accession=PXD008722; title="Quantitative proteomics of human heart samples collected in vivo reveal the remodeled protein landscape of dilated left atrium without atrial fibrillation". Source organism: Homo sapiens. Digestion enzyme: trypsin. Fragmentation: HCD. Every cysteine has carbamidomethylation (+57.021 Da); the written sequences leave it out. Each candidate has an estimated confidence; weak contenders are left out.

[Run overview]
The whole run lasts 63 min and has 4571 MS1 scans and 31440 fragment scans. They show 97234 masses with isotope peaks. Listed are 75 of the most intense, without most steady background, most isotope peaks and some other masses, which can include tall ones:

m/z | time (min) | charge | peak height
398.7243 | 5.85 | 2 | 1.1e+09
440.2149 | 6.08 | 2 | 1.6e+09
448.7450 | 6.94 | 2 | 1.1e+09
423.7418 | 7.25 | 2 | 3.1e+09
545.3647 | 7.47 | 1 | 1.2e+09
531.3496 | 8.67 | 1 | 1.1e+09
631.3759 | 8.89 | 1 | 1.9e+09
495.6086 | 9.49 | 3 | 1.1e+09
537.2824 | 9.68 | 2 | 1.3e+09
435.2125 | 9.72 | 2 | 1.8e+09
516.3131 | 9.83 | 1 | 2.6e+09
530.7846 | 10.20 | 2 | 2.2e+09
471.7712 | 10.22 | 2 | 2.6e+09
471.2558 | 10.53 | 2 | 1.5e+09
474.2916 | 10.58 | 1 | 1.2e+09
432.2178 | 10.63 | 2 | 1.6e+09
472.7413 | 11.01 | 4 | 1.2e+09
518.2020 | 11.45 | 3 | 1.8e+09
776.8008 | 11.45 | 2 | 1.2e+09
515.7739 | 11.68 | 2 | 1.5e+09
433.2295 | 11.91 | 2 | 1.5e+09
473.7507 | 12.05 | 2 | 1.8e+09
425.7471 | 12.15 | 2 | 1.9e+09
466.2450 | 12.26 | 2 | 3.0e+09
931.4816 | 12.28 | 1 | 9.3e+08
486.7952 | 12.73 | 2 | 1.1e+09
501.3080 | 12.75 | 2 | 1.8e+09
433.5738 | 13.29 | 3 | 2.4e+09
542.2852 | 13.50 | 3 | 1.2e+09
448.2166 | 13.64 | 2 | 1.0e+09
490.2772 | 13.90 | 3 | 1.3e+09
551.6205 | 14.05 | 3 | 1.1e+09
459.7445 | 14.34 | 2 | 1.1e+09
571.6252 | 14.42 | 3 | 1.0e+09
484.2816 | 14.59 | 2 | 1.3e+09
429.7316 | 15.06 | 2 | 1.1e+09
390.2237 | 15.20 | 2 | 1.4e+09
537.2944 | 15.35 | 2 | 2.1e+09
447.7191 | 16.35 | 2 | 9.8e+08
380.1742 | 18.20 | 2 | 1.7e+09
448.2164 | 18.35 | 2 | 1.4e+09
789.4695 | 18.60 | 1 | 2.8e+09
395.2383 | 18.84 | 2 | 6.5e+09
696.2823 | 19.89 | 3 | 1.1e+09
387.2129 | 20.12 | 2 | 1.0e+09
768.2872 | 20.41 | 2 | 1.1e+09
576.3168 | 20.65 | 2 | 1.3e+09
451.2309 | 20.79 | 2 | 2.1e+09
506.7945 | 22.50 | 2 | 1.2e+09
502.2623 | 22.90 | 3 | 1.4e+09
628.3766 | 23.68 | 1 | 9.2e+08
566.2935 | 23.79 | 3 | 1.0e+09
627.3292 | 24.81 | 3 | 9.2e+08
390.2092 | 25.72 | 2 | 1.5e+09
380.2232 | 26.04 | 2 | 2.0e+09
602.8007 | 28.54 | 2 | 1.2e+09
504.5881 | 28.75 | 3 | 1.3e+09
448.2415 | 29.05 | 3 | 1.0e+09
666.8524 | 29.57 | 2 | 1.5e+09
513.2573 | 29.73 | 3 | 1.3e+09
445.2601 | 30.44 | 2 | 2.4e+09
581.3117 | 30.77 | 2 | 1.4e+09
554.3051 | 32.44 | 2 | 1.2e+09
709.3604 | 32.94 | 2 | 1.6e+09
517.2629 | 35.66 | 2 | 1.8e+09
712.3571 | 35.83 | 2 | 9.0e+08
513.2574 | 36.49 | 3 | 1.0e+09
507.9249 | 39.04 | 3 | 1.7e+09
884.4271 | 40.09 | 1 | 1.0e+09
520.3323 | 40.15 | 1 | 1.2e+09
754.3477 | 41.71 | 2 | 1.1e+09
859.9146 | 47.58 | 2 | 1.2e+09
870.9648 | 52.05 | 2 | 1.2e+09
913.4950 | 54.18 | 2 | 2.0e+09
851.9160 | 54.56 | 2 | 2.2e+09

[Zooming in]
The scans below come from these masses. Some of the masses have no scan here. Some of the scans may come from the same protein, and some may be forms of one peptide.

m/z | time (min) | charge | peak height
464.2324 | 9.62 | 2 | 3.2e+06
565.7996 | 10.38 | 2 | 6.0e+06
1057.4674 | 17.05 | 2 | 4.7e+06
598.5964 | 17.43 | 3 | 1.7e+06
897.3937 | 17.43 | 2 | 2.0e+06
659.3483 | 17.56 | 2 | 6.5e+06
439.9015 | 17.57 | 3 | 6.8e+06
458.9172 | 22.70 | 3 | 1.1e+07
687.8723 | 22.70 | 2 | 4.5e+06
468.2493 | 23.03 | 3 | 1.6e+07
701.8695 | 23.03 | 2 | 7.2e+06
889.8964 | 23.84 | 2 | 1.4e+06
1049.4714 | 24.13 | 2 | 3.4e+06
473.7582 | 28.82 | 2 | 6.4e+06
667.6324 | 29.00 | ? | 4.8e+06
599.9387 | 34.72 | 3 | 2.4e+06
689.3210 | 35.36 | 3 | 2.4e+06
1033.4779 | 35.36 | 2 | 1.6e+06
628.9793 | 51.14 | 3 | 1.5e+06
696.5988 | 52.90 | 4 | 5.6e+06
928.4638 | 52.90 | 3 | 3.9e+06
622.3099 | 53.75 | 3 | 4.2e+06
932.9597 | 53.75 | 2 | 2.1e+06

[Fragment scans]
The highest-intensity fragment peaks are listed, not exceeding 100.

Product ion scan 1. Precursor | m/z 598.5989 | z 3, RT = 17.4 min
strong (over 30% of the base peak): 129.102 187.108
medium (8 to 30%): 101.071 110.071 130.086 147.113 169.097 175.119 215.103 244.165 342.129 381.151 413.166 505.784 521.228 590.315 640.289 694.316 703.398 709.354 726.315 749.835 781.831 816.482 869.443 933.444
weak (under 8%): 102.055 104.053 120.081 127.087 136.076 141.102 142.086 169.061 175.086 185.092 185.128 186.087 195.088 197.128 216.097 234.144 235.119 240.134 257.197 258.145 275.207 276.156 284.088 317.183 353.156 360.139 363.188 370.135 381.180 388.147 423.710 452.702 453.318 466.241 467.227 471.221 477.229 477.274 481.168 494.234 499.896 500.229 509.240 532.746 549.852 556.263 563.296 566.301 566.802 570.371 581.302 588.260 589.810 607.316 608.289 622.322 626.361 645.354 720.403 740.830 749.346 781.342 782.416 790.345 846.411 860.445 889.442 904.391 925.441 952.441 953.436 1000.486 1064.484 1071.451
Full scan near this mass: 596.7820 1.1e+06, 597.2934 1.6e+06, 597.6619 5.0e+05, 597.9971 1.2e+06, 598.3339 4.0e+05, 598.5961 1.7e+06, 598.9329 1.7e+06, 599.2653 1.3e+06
Peak labels: 147.113 y1 +K, 234.144 y2 +S, 381.180 y3 +M[+15.9949], 509.240 y4 +Q, 622.322 y5 +L, 709.354 y6 +S, 846.411 y7 +H, 423.710 y7++, 933.444 y8 +S, 467.227 y8++, 1064.484 y9 +M, 532.746 y9++, 640.289 y11++ +SQ, 726.315 y13++ +GD, 790.345 y14++ +Q, 215.103 b2 +DV, 129.102 y1-H2O, 130.086 y1-NH3, 317.183 y3-CH4SO, 645.354 y6-CH4SO, 782.416 y7-CH4SO, 869.443 y8-CH4SO, 1000.486 y9-CH4SO, 588.260 y10-NH3++, 608.289 y11-CH4SO++, 694.316 y13-CH4SO++, 781.342 y14-H2O++, 781.831 y14-NH3++, 187.108 a2, 388.147 internal QGDS, 466.241 internal HSLQ, 101.071 imm. Q, 104.053 imm. M, 110.071 imm. H
Hits:
#1 DVQGDSQMSHSLQM[+15.9949]SK, 99%

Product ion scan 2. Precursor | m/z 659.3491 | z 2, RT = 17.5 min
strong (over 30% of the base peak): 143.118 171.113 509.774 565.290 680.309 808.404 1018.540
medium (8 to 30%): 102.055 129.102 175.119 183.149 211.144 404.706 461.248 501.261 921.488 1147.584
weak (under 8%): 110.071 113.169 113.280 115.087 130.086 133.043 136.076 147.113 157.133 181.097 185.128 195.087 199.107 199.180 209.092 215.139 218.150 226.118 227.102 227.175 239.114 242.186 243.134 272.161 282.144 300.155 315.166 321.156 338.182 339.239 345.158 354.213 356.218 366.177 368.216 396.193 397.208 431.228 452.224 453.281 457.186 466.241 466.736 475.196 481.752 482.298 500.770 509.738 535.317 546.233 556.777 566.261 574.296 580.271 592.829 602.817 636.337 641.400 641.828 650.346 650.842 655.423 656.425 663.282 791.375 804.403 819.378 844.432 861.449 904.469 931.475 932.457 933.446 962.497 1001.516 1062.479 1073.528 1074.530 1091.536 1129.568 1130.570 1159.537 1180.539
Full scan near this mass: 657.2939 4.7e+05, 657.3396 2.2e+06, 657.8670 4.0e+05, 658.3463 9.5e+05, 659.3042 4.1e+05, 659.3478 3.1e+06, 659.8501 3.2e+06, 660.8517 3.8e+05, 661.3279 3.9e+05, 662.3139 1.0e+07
Peak labels: 175.119 y1 +R, 338.182 y2 +Y, 452.224 y3 +N, 566.261 y4 +N, 680.309 y5 +N, 808.404 y6 +K, 404.706 y6++, 921.488 y7 +L, 461.248 y7++, 1018.540 y8 +P, 509.774 y8++, 1147.584 y9 +E, 574.296 y9++, 171.113 b2 +GL, 300.155 b3 +E, 397.208 b4 +P, 321.156 y2-NH3, 663.282 y5-NH3, 791.375 y6-NH3, 396.193 y6-NH3++, 904.469 y7-NH3, 1001.516 y8-NH3, 501.261 y8-NH3++, 1129.568 y9-H2O, 565.290 y9-H2O++, 282.144 b3-H2O, 962.497 b9-H2O, 481.752 b9-H2O++, 143.118 a2, 272.161 a3, 650.346 p-H2O++, 183.149 internal PL-CO, 199.107 internal EP-CO, 209.092 internal EP-H2O, 211.144 internal PL, 215.139 internal LE-CO, 227.102 internal EP, 242.186 internal LK, 243.134 internal LE, 339.239 internal PLK, 453.281 internal PLKN, 102.055 imm. E, 136.076 imm. Y, 650.842 p-H2O++ isotope, 1130.570 y9-H2O isotope
Hits:
#1 GLEPLKNNNYR, 99%

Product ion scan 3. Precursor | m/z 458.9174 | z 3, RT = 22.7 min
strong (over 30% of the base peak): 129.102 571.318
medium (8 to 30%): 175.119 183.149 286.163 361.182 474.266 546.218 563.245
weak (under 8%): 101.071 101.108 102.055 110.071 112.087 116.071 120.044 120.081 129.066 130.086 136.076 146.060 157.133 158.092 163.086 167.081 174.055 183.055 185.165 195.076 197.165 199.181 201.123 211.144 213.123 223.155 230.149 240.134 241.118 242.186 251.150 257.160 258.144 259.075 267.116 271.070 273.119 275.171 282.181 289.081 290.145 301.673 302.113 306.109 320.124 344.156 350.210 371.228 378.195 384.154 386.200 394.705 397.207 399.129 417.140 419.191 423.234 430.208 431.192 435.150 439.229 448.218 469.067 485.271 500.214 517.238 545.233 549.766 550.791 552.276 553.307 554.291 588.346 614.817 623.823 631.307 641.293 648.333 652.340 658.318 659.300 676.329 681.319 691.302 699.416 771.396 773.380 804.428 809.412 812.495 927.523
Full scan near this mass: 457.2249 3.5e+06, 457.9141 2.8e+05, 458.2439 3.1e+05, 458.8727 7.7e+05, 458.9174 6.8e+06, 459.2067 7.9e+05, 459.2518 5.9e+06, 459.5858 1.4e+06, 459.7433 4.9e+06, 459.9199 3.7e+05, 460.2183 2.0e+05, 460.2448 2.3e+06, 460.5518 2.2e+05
Peak labels: 175.119 y1 +R, 290.145 y2 +D, 361.182 y3 +A, 474.266 y4 +I, 571.318 y5 +P, 286.163 y5++, 699.416 y6 +K, 350.210 y6++, 812.495 y7 +L, 927.523 y8 +D, 623.823 y10++ +EW[+3.9949], 258.144 b2 +KE, 448.218 b3 +W[+3.9949], 563.245 b4 +D, 676.329 b5 +L, 804.428 b6 +K, 158.092 y1-NH3, 273.119 y2-NH3, 344.156 y3-NH3, 553.307 y5-H2O, 554.291 y5-NH3, 550.791 y9-NH3++, 614.817 y10-H2O++, 240.134 b2-H2O, 241.118 b2-NH3, 430.208 b3-H2O, 431.192 b3-NH3, 545.233 b4-H2O, 546.218 b4-NH3, 658.318 b5-H2O, 659.300 b5-NH3, 101.108 a1, 230.149 a2, 648.333 a5, 183.149 internal PI-CO, 211.144 internal PI, 242.186 internal LK, 282.181 internal PIA, 302.113 internal EW[+3.9949]-H2O, 306.109 internal W[+3.9949]D, 320.124 internal EW[+3.9949], 397.207 internal PIAD, 417.140 internal EW[+3.9949]D-H2O, 419.191 internal W[+3.9949]DL, 435.150 internal EW[+3.9949]D, 102.055 imm. E, 112.087 imm. R-NH3
Hits:
#1 KEW[+3.9949]DLKPIADR, 90%

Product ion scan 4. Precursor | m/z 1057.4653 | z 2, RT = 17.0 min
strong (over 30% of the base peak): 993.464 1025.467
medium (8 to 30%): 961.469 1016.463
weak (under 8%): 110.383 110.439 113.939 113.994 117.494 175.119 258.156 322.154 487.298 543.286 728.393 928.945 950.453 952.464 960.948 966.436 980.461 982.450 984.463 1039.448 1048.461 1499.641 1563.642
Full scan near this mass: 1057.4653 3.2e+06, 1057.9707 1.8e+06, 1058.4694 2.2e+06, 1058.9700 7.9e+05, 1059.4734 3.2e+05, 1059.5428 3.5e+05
Peak labels: 175.119 y1 +R, 487.298 y4 +AQL, 1563.642 b13-CH4SO, 258.156 a2, 1025.467 p-CH4SO++, 1048.461 p-H2O++
Hits:
#1 EREM[+15.9949]VATQQEMM[+31.9898]DAQLR, 15%
#2 EREMVATQQEM[+31.9898]M[+15.9949]DAQLR, 15%
#3 EREM[+15.9949]VATQQEM[+31.9898]MDAQLR, 10%
#4 something else, 60%
The peaks do not settle the modification site.

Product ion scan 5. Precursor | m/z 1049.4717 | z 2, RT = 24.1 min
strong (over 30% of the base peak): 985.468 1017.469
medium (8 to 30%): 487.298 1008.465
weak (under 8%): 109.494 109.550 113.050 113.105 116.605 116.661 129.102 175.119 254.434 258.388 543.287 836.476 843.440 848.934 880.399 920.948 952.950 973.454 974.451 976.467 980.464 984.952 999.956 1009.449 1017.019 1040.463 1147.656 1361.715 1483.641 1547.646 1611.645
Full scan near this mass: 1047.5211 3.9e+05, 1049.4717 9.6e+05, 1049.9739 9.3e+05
Peak labels: 175.119 y1 +R, 487.298 y4 +AQL, 880.399 y7 +MM[+15.9949]D, 1009.449 y8 +E, 984.952 y16++, 1611.645 b13, 952.950 y16-CH4SO++, 1547.646 b13-CH4SO, 1017.469 p-CH4SO++, 1040.463 p-H2O++
Hits:
#1 EREM[+15.9949]VATQQEMM[+15.9949]DAQLR, 50%
#2 EREM[+15.9949]VATQQEM[+15.9949]MDAQLR, 40%
The peaks do not settle the modification site.

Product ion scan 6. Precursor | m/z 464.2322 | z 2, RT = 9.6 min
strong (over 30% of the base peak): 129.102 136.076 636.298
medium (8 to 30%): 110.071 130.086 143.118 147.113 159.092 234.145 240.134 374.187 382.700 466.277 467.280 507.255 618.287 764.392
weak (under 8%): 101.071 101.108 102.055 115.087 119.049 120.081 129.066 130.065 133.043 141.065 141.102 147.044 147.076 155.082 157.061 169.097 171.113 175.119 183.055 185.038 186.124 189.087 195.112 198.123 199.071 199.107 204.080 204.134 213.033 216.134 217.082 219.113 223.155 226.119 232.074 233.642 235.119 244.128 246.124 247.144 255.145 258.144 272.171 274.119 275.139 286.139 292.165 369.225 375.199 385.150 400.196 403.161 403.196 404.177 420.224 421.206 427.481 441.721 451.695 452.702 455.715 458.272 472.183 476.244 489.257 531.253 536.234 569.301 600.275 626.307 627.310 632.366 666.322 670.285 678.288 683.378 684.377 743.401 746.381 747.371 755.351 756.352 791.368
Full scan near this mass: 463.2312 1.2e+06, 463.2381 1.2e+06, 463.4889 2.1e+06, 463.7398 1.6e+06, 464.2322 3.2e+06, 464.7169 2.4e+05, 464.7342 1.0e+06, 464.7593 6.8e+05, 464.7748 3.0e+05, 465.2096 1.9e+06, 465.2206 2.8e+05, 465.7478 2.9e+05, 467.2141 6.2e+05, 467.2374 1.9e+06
Peak labels: 147.113 y1 +K, 234.145 y2 +S, 420.224 y3 +W, 507.255 y4 +S, 636.298 y5 +E, 764.392 y6 +K, 382.700 y6++, 292.165 b2 +YK, 421.206 b3 +E, 129.102 y1-H2O, 130.086 y1-NH3, 216.134 y2-H2O, 618.287 y5-H2O, 746.381 y6-H2O, 747.371 y6-NH3, 374.187 y6-NH3++, 275.139 b2-NH3, 403.196 b3-H2O, 404.177 b3-NH3, 455.715 p-NH3++, 189.087 internal ES-CO, 199.071 internal ES-H2O, 217.082 internal ES, 240.134 internal KE-H2O, 246.124 internal SW-CO, 258.144 internal KE, 274.119 internal SW, 385.150 internal ESW-H2O, 403.161 internal ESW, 531.253 internal KESW, 101.108 imm. K, 102.055 imm. E, 136.076 imm. Y, 159.092 imm. W
Hits:
#1 YKESWSK, 99%

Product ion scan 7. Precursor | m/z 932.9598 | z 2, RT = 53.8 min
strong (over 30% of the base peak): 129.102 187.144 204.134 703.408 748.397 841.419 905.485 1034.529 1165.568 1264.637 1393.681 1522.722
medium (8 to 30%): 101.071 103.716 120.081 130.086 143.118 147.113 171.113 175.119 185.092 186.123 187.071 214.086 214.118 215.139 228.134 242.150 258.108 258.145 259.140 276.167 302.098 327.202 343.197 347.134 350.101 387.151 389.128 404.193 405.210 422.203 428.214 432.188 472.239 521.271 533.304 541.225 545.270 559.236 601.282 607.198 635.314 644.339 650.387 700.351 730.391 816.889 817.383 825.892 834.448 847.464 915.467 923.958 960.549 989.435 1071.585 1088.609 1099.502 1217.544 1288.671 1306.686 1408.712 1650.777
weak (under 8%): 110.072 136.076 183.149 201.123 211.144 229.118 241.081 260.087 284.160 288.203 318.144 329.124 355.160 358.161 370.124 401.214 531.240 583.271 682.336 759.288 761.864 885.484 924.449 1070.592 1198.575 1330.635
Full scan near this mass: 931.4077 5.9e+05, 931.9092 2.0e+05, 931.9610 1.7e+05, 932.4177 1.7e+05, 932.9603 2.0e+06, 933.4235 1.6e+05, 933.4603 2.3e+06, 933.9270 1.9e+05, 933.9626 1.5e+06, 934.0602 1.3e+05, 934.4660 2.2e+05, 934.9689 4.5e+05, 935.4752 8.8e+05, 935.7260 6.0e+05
Peak labels: 175.119 y1 +R, 276.167 y2 +T, 405.210 y3 +E, 533.304 y4 +K, 703.408 y6 +GI, 834.448 y7 +M, 905.485 y8 +A, 1034.529 y9 +E, 1165.568 y10 +M, 1264.637 y11 +V, 1393.681 y12 +E, 1522.722 y13 +E, 761.864 y13++, 1650.777 y14 +Q, 825.892 y14++, 215.139 b2 +TL, 343.197 b3 +Q, 472.239 b4 +E, 601.282 b5 +E, 700.351 b6 +V, 259.140 y2-NH3, 816.889 y14-H2O++, 817.383 y14-NH3++, 583.271 b5-H2O, 682.336 b6-H2O, 187.144 a2, 923.958 p-H2O++, 924.449 p-NH3++, 143.118 internal GI-CO, 171.113 internal GI, 201.123 internal EV-CO, 229.118 internal EV, 242.150 internal LQ, 258.108 internal QE, 258.145 internal KE, 358.161 internal EEV, 387.151 internal QEE, 101.071 imm. Q
Hits:
#1 TLQEEVMEAMGIKETR, 99%

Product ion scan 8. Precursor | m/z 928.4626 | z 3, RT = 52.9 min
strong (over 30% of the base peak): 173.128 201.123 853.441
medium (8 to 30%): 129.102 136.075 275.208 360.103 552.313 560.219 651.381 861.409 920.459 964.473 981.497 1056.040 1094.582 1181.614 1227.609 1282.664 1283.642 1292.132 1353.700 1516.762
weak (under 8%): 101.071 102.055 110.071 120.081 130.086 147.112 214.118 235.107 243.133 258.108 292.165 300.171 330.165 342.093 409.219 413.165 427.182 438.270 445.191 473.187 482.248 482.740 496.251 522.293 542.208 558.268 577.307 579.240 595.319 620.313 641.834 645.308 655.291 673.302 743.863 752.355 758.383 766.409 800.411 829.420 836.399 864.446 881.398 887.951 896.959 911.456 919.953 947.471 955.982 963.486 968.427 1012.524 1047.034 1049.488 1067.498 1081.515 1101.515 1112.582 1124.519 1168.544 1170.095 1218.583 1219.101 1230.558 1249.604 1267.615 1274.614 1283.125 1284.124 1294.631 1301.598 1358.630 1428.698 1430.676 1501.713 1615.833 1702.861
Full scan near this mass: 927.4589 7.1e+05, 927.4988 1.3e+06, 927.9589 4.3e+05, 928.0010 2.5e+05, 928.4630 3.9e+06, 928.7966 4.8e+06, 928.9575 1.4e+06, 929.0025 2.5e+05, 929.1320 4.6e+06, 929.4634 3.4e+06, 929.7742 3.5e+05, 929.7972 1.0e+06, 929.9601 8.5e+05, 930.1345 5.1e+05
Peak labels: 147.112 y1 +K, 275.208 y2 +K, 438.270 y3 +Y, 552.313 y4 +N, 651.381 y5 +V, 766.409 y6 +D, 853.441 y7 +S, 981.497 y8 +Q, 1094.582 y9 +L, 1181.614 y10 +S, 1282.664 y11 +T, 641.834 y11++, 1353.700 y12 +A, 1516.762 y13 +Y, 1615.833 y14 +V, 1702.861 y15 +S, 920.459 y16++ +H, 955.982 y17++ +A, 1012.524 y18++ +L, 1056.040 y19++ +S, 1112.582 y20++ +I, 1170.095 y21++ +D, 1227.609 y22++ +D, 1292.132 y23++ +E, 201.123 b2 +SL, 330.165 b3 +E, 445.191 b4 +D, 560.219 b5 +D, 673.302 b6 +I, 1081.515 b10, 1168.544 b11 +S, 1267.615 b12 +V, 1430.676 b13 +Y, 1501.713 b14 +A, 129.102 y1-H2O, 130.086 y1-NH3, 963.486 y8-H2O, 964.473 y8-NH3, 482.248 y8-H2O++, 482.740 y8-NH3++, 911.456 y16-H2O++, 947.471 y17-NH3++, 1047.034 y19-H2O++, 1219.101 y22-NH3++, 1283.125 y23-H2O++, 427.182 b4-H2O, 542.208 b5-H2O, 655.291 b6-H2O, 1249.604 b12-H2O, 173.128 a2, 645.308 a6, 214.118 internal VN, 235.107 internal YA, 243.133 internal LE, 292.165 internal YK, 342.093 internal EDD-H2O, 360.103 internal EDD, 409.219 internal SLAH, 473.187 internal LEDD, 101.071 imm. Q, 102.055 imm. E, 110.071 imm. H, 136.075 imm. Y
Hits:
#1 SLEDDISLAHSVYATSLQSDVNYKK, 99%

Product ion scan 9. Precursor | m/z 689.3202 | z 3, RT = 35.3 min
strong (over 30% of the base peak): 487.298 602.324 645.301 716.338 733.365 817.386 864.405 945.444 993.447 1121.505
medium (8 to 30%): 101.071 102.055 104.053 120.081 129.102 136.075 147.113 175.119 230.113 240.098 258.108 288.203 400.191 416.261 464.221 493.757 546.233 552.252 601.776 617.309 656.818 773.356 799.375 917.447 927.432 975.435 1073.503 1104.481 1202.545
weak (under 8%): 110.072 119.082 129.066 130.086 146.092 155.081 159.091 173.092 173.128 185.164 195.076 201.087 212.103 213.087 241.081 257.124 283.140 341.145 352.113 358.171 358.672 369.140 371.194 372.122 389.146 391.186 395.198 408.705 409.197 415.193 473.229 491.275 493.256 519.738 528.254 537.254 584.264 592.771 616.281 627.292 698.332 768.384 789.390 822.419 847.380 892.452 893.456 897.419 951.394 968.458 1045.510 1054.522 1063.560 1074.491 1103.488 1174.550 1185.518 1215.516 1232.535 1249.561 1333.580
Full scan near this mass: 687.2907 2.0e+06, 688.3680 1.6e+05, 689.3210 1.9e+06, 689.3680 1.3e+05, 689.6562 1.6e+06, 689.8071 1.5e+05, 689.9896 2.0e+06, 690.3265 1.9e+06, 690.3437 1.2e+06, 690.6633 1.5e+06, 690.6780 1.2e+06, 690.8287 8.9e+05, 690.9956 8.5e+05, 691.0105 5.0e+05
Peak labels: 175.119 y1 +R, 288.203 y2 +L, 416.261 y3 +Q, 487.298 y4 +A, 602.324 y5 +D, 733.365 y6 +M, 864.405 y7 +M, 993.447 y8 +E, 1121.505 y9 +Q, 1249.561 y10 +Q, 415.193 b3 +ERE, 546.233 b4 +M, 645.301 b5 +V, 716.338 b6 +A, 358.672 b6++, 817.386 b7 +T, 409.197 b7++, 945.444 b8 +Q, 473.229 b8++, 1073.503 b9 +Q, 537.254 b9++, 1202.545 b10 +E, 601.776 b10++, 1333.580 b11 +M, 847.380 y7-NH3, 975.435 y8-H2O, 1103.488 y9-H2O, 1104.481 y9-NH3, 552.252 y9-H2O++, 1232.535 y10-NH3, 616.281 y10-H2O++, 627.292 b5-H2O, 698.332 b6-H2O, 799.375 b7-H2O, 400.191 b7-H2O++, 927.432 b8-H2O, 464.221 b8-H2O++, 528.254 b9-H2O++, 1185.518 b10-NH3, 592.771 b10-H2O++, 102.055 a1, 617.309 a5, 789.390 a7, 917.447 a8, 1045.510 a9, 1174.550 a10, 155.081 internal AT-H2O, 173.092 internal AT, 212.103 internal TQ-H2O, 230.113 internal TQ, 240.098 internal QE-H2O, 257.124 internal QQ, 258.108 internal QE, 358.171 internal TQQ, 389.146 internal QEM, 101.071 imm. Q, 104.053 imm. M
Hits:
#1 EREMVATQQEMMDAQLR, 99%

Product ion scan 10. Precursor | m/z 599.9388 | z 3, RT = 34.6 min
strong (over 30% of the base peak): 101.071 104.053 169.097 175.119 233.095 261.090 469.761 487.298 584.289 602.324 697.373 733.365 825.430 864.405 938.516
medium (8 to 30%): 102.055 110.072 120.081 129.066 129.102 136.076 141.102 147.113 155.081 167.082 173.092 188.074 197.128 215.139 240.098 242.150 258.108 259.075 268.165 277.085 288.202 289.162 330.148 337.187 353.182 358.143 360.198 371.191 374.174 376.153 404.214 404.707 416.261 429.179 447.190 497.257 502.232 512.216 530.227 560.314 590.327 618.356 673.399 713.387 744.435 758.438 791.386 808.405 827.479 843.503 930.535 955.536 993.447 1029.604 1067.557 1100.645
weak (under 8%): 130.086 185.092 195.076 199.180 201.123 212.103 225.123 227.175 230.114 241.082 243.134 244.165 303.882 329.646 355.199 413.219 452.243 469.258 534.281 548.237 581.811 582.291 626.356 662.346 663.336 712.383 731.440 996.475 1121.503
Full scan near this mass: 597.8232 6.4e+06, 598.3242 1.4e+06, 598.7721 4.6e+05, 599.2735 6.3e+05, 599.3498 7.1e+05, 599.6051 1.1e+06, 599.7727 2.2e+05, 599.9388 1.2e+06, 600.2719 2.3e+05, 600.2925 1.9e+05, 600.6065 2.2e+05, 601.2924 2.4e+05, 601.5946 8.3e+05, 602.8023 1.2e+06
Peak labels: 175.119 y1 +R, 288.202 y2 +L, 416.261 y3 +Q, 487.298 y4 +A, 602.324 y5 +D, 733.365 y6 +M, 864.405 y7 +M, 993.447 y8 +E, 1121.503 y9 +Q, 277.085 b2 +EM[+15.9949], 376.153 b3 +V, 447.190 b4 +A, 548.237 b5 +T, 259.075 b2-H2O, 358.143 b3-H2O, 429.179 b4-H2O, 530.227 b5-H2O, 102.055 a1, 101.071 imm. Q, 104.053 imm. M
Hits:
#1 EM[+15.9949]VATQQEMMDAQLR at M+1, 99%

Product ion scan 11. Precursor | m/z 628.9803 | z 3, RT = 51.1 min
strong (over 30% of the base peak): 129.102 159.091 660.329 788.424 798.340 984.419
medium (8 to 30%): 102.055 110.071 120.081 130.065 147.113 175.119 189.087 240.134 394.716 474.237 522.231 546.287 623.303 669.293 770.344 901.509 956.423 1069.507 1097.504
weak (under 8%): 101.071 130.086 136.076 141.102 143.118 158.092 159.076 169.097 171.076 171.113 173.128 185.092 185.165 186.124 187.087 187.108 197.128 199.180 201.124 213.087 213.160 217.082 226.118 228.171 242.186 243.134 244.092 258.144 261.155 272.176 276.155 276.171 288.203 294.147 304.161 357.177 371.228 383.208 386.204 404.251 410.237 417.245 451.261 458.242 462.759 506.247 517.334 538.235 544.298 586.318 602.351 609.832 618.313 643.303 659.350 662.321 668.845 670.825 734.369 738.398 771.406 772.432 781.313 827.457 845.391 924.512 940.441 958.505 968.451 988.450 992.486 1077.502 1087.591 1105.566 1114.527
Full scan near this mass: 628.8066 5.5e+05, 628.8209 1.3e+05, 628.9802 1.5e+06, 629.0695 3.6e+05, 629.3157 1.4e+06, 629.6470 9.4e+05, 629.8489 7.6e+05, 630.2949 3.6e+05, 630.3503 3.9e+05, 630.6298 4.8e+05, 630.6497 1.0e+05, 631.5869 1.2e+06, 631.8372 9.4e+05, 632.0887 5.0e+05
Peak labels: 175.119 y1 +R, 304.161 y2 +E, 417.245 y3 +L, 546.287 y4 +E, 660.329 y5 +N, 788.424 y6 +K, 394.716 y6++, 901.509 y7 +L, 451.261 y7++, 1087.591 y8 +W, 544.298 y8++, 522.231 b4, 669.293 b5 +F, 798.340 b6 +E, 984.419 b7 +W, 1097.504 b8 +L, 158.092 y1-NH3, 643.303 y5-NH3, 386.204 y6-NH3++, 781.313 b6-NH3, 770.344 a6, 956.423 a7, 1069.507 a8, 623.303 p-NH3+++, 242.186 internal LK, 243.134 internal EL, 244.092 internal NE, 357.177 internal NEL, 102.055 imm. E, 120.081 imm. F, 136.076 imm. Y, 159.091 imm. W
Hits:
#1 RYSDFEWLKNELER, 99%

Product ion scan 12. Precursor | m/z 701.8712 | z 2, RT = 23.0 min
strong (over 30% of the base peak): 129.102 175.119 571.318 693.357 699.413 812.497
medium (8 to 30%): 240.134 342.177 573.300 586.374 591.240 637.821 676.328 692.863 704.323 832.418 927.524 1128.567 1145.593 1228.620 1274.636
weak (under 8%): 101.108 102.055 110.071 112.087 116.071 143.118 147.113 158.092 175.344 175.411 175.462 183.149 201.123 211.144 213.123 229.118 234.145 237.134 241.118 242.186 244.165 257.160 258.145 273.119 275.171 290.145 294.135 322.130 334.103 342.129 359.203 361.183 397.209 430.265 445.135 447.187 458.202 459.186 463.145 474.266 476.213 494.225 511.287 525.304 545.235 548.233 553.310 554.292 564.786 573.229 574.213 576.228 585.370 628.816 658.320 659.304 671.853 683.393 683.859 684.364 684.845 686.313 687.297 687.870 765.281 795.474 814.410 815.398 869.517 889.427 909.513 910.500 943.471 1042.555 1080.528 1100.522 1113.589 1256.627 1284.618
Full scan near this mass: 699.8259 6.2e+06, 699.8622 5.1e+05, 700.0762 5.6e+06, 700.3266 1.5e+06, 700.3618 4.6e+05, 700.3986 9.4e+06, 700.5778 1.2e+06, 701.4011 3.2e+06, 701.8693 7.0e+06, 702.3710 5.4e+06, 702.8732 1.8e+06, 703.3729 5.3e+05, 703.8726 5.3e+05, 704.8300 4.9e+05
Relative to scan 3, the neutral mass is about 28.00 Da heavier. The peaks in common include that scan's y1, y2, y3, y4, y5, y6, y7 and y8. Shifted by that mass, divided by the ion's charge: that scan's b3 to 476.213, b4 to 591.240, b5 to 704.323, b6 to 832.418, y10++ to 637.821.
Peak labels: 175.119 y1 +R, 290.145 y2 +D, 361.183 y3 +A, 474.266 y4 +I, 571.318 y5 +P, 699.413 y6 +K, 812.497 y7 +L, 927.524 y8 +D, 1145.593 y9 +W[+31.9898], 573.300 y9++, 1274.636 y10 +E, 637.821 y10++, 258.145 b2 +KE, 476.213 b3 +W[+31.9898], 591.240 b4 +D, 704.323 b5 +L, 832.418 b6 +K, 1042.555 b8 +PI, 1113.589 b9 +A, 1228.620 b10 +D, 158.092 y1-NH3, 273.119 y2-NH3, 553.310 y5-H2O, 554.292 y5-NH3, 795.474 y7-NH3, 909.513 y8-H2O, 910.500 y8-NH3, 1128.567 y9-NH3, 564.786 y9-NH3++, 1256.627 y10-H2O, 628.816 y10-H2O++, 240.134 b2-H2O, 241.118 b2-NH3, 458.202 b3-H2O, 459.186 b3-NH3, 573.229 b4-H2O, 574.213 b4-NH3, 686.313 b5-H2O, 687.297 b5-NH3, 814.410 b6-H2O, 815.398 b6-NH3, 101.108 a1, 676.328 a5, 692.863 p-H2O++, 693.357 p-NH3++, 183.149 internal PI-CO, 201.123 internal DL-CO, 211.144 internal PI, 229.118 internal DL, 242.186 internal LK, 334.103 internal W[+31.9898]D, 397.209 internal PIAD, 445.135 internal EW[+31.9898]D-H2O, 447.187 internal W[+31.9898]DL, 463.145 internal EW[+31.9898]D, 576.228 internal EW[+31.9898]DL, 102.055 imm. E, 112.087 imm. R-NH3
Hits:
#1 KEW[+31.9898]DLKPIADR, 90%

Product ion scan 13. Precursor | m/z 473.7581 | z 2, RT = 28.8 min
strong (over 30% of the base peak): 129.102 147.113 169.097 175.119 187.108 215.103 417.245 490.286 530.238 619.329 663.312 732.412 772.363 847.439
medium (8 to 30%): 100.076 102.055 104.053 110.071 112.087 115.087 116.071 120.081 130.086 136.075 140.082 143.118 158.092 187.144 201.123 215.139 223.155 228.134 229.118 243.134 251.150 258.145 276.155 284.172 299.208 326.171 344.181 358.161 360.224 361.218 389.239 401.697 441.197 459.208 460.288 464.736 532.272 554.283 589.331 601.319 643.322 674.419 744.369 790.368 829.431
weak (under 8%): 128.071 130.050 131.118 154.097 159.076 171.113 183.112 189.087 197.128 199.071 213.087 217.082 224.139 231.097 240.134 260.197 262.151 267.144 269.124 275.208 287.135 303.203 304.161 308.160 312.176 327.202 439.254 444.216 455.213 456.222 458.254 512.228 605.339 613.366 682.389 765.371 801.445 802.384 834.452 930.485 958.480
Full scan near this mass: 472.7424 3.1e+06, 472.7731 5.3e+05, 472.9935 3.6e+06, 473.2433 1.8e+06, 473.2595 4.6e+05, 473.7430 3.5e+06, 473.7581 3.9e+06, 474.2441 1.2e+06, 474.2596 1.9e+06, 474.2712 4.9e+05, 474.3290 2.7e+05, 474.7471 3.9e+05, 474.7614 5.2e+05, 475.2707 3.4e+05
Peak labels: 147.113 y1 +K, 276.155 y2 +E, 389.239 y3 +L, 490.286 y4 +T, 619.329 y5 +E, 732.412 y6 +I, 847.439 y7 +D, 215.103 b2 +VD, 129.102 y1-H2O, 130.086 y1-NH3, 258.145 y2-H2O, 601.319 y5-H2O, 829.431 y7-H2O, 187.108 a2, 326.171 internal IET-H2O, 344.181 internal IET, 358.161 internal DIE, 459.208 internal DIET, 102.055 imm. E
Hits:
#1 VDIETLEK, 99%

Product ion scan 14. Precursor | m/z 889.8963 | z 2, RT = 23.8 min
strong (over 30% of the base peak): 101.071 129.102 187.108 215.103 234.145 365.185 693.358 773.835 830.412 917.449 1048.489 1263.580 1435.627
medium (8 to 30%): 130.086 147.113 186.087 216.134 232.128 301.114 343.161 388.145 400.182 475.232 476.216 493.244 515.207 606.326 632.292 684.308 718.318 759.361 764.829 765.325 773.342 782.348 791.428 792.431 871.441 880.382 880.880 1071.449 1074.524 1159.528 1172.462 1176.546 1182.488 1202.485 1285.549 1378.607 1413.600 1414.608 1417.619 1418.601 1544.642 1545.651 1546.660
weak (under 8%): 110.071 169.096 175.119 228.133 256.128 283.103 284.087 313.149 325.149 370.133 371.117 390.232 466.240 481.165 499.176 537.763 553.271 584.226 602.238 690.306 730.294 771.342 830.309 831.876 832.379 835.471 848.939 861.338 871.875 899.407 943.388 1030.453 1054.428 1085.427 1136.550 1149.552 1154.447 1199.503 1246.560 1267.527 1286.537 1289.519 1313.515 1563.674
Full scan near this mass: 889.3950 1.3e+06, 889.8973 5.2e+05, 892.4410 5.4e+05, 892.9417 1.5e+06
Peak labels: 147.113 y1 +K, 234.145 y2 +S, 365.185 y3 +M, 493.244 y4 +Q, 606.326 y5 +L, 693.358 y6 +S, 830.412 y7 +H, 917.449 y8 +S, 1048.489 y9 +M, 1176.546 y10 +Q, 1263.580 y11 +S, 632.292 y11++, 1378.607 y12 +D, 1435.627 y13 +G, 718.318 y13++, 1563.674 y14 +Q, 782.348 y14++, 831.876 y15++ +V, 215.103 b2 +DV, 343.161 b3 +Q, 400.182 b4 +G, 515.207 b5 +D, 602.238 b6 +S, 730.294 b7 +Q, 861.338 b8 +M, 1085.427 b10 +SH, 1172.462 b11 +S, 1285.549 b12 +L, 1413.600 b13 +Q, 1544.642 b14 +M, 129.102 y1-H2O, 130.086 y1-NH3, 216.134 y2-H2O, 475.232 y4-H2O, 476.216 y4-NH3, 1159.528 y10-NH3, 1246.560 y11-NH3, 1417.619 y13-H2O, 1418.601 y13-NH3, 1546.660 y14-NH3, 773.342 y14-H2O++, 773.835 y14-NH3++, 325.149 b3-H2O, 584.226 b6-H2O, 1154.447 b11-H2O, 1267.527 b12-H2O, 187.108 a2, 880.382 p-H2O++, 880.880 p-NH3++, 186.087 internal QG, 228.133 internal VQ, 301.114 internal QGD, 388.145 internal QGDS, 466.240 internal HSLQ, 101.071 imm. Q, 110.071 imm. H, 832.379 y15++ isotope, 1414.608 b13 isotope, 1545.651 b14 isotope
Hits:
#1 DVQGDSQMSHSLQMSK at M+1, 99%

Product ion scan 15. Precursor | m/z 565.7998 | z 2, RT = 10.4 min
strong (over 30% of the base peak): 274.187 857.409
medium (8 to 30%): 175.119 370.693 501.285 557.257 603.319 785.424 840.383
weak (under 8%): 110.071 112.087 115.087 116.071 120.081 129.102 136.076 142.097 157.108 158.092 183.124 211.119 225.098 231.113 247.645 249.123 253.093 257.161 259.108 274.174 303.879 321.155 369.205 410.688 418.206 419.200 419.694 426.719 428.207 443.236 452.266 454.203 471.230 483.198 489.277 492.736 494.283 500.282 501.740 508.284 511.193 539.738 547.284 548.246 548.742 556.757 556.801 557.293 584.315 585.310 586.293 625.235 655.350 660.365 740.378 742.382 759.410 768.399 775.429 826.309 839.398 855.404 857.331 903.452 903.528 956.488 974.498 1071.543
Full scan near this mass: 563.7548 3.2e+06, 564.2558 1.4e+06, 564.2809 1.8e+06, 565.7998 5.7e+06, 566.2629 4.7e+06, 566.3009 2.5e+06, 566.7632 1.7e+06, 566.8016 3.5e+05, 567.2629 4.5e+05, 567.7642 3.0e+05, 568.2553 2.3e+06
Peak labels: 175.119 y1 +R, 274.187 y2 +V, 547.284 y5 +ASD, 660.365 y6 +L, 903.452 y8 +NE, 974.498 y9 +A, 471.230 b4, 584.315 b5 +L, 655.350 b6 +A, 742.382 b7 +S, 857.409 b8 +D, 956.488 b9 +V, 157.108 y1-H2O, 158.092 y1-NH3, 257.161 y2-NH3, 211.119 b2-NH3, 454.203 b4-NH3, 839.398 b8-H2O, 840.383 b8-NH3, 443.236 a4, 112.087 imm. R-NH3
Hits:
#1 RANELASDVR, 99%

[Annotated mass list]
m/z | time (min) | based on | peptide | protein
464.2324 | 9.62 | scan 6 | YKESWSK | NRAP
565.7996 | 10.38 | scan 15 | RANELASDVR | NRAP
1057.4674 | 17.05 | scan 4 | EREM[+15.9949]VATQQEMM[+31.9898]DAQLR (only a guess) | NDUFB7, if the peptide is right
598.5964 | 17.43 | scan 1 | DVQGDSQMSHSLQM[+15.9949]SK | NRAP
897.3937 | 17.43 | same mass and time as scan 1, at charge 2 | DVQGDSQMSHSLQM[+15.9949]SK | NRAP
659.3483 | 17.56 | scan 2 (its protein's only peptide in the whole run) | GLEPLKNNNYR | GCLC (rests on one peptide)
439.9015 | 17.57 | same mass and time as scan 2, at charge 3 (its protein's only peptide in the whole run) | GLEPLKNNNYR | GCLC (rests on one peptide)
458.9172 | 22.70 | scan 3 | KEW[+3.9949]DLKPIADR | ALDH4A1
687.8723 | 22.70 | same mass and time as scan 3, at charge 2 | KEW[+3.9949]DLKPIADR | ALDH4A1
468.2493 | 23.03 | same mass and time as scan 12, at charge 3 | KEW[+31.9898]DLKPIADR | ALDH4A1
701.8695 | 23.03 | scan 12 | KEW[+31.9898]DLKPIADR | ALDH4A1
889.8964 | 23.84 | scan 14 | DVQGDSQMSHSLQMSK at M+1 | NRAP
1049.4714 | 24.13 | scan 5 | EREM[+15.9949]VATQQEMM[+15.9949]DAQLR (site uncertain) | NDUFB7
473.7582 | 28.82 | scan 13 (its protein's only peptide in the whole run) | VDIETLEK | BCO2 (rests on one peptide)
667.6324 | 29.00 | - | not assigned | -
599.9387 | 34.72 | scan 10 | EM[+15.9949]VATQQEMMDAQLR at M+1 | NDUFB7
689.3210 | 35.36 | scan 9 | EREMVATQQEMMDAQLR | NDUFB7
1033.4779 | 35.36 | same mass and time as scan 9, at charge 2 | EREMVATQQEMMDAQLR | NDUFB7
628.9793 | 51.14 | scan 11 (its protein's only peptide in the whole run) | RYSDFEWLKNELER | SNX12 (rests on one peptide)
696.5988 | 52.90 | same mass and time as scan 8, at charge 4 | SLEDDISLAHSVYATSLQSDVNYKK | NRAP
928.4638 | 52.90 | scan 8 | SLEDDISLAHSVYATSLQSDVNYKK | NRAP
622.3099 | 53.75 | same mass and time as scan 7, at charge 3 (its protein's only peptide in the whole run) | TLQEEVMEAMGIKETR | MRPL24 (rests on one peptide)
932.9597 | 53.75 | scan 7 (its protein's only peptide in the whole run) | TLQEEVMEAMGIKETR | MRPL24 (rests on one peptide)

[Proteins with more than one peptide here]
- Scans 1, 6, 8, 14 and 15: 4 peptides of Nebulin-related-anchoring protein (NRAP, Q86VF7). These scans cover residues 254-263, 838-853, 1029-1035 and 1081-1105 of its 1730 residues.
- Scans 5, 9 and 10: 2 peptides of NADH dehydrogenase [ubiquinone] 1 beta subcomplex subunit 7 (NDUFB7, P17568). These scans cover residues 36-52 of its 137 residues. Scan 4 may belong here too.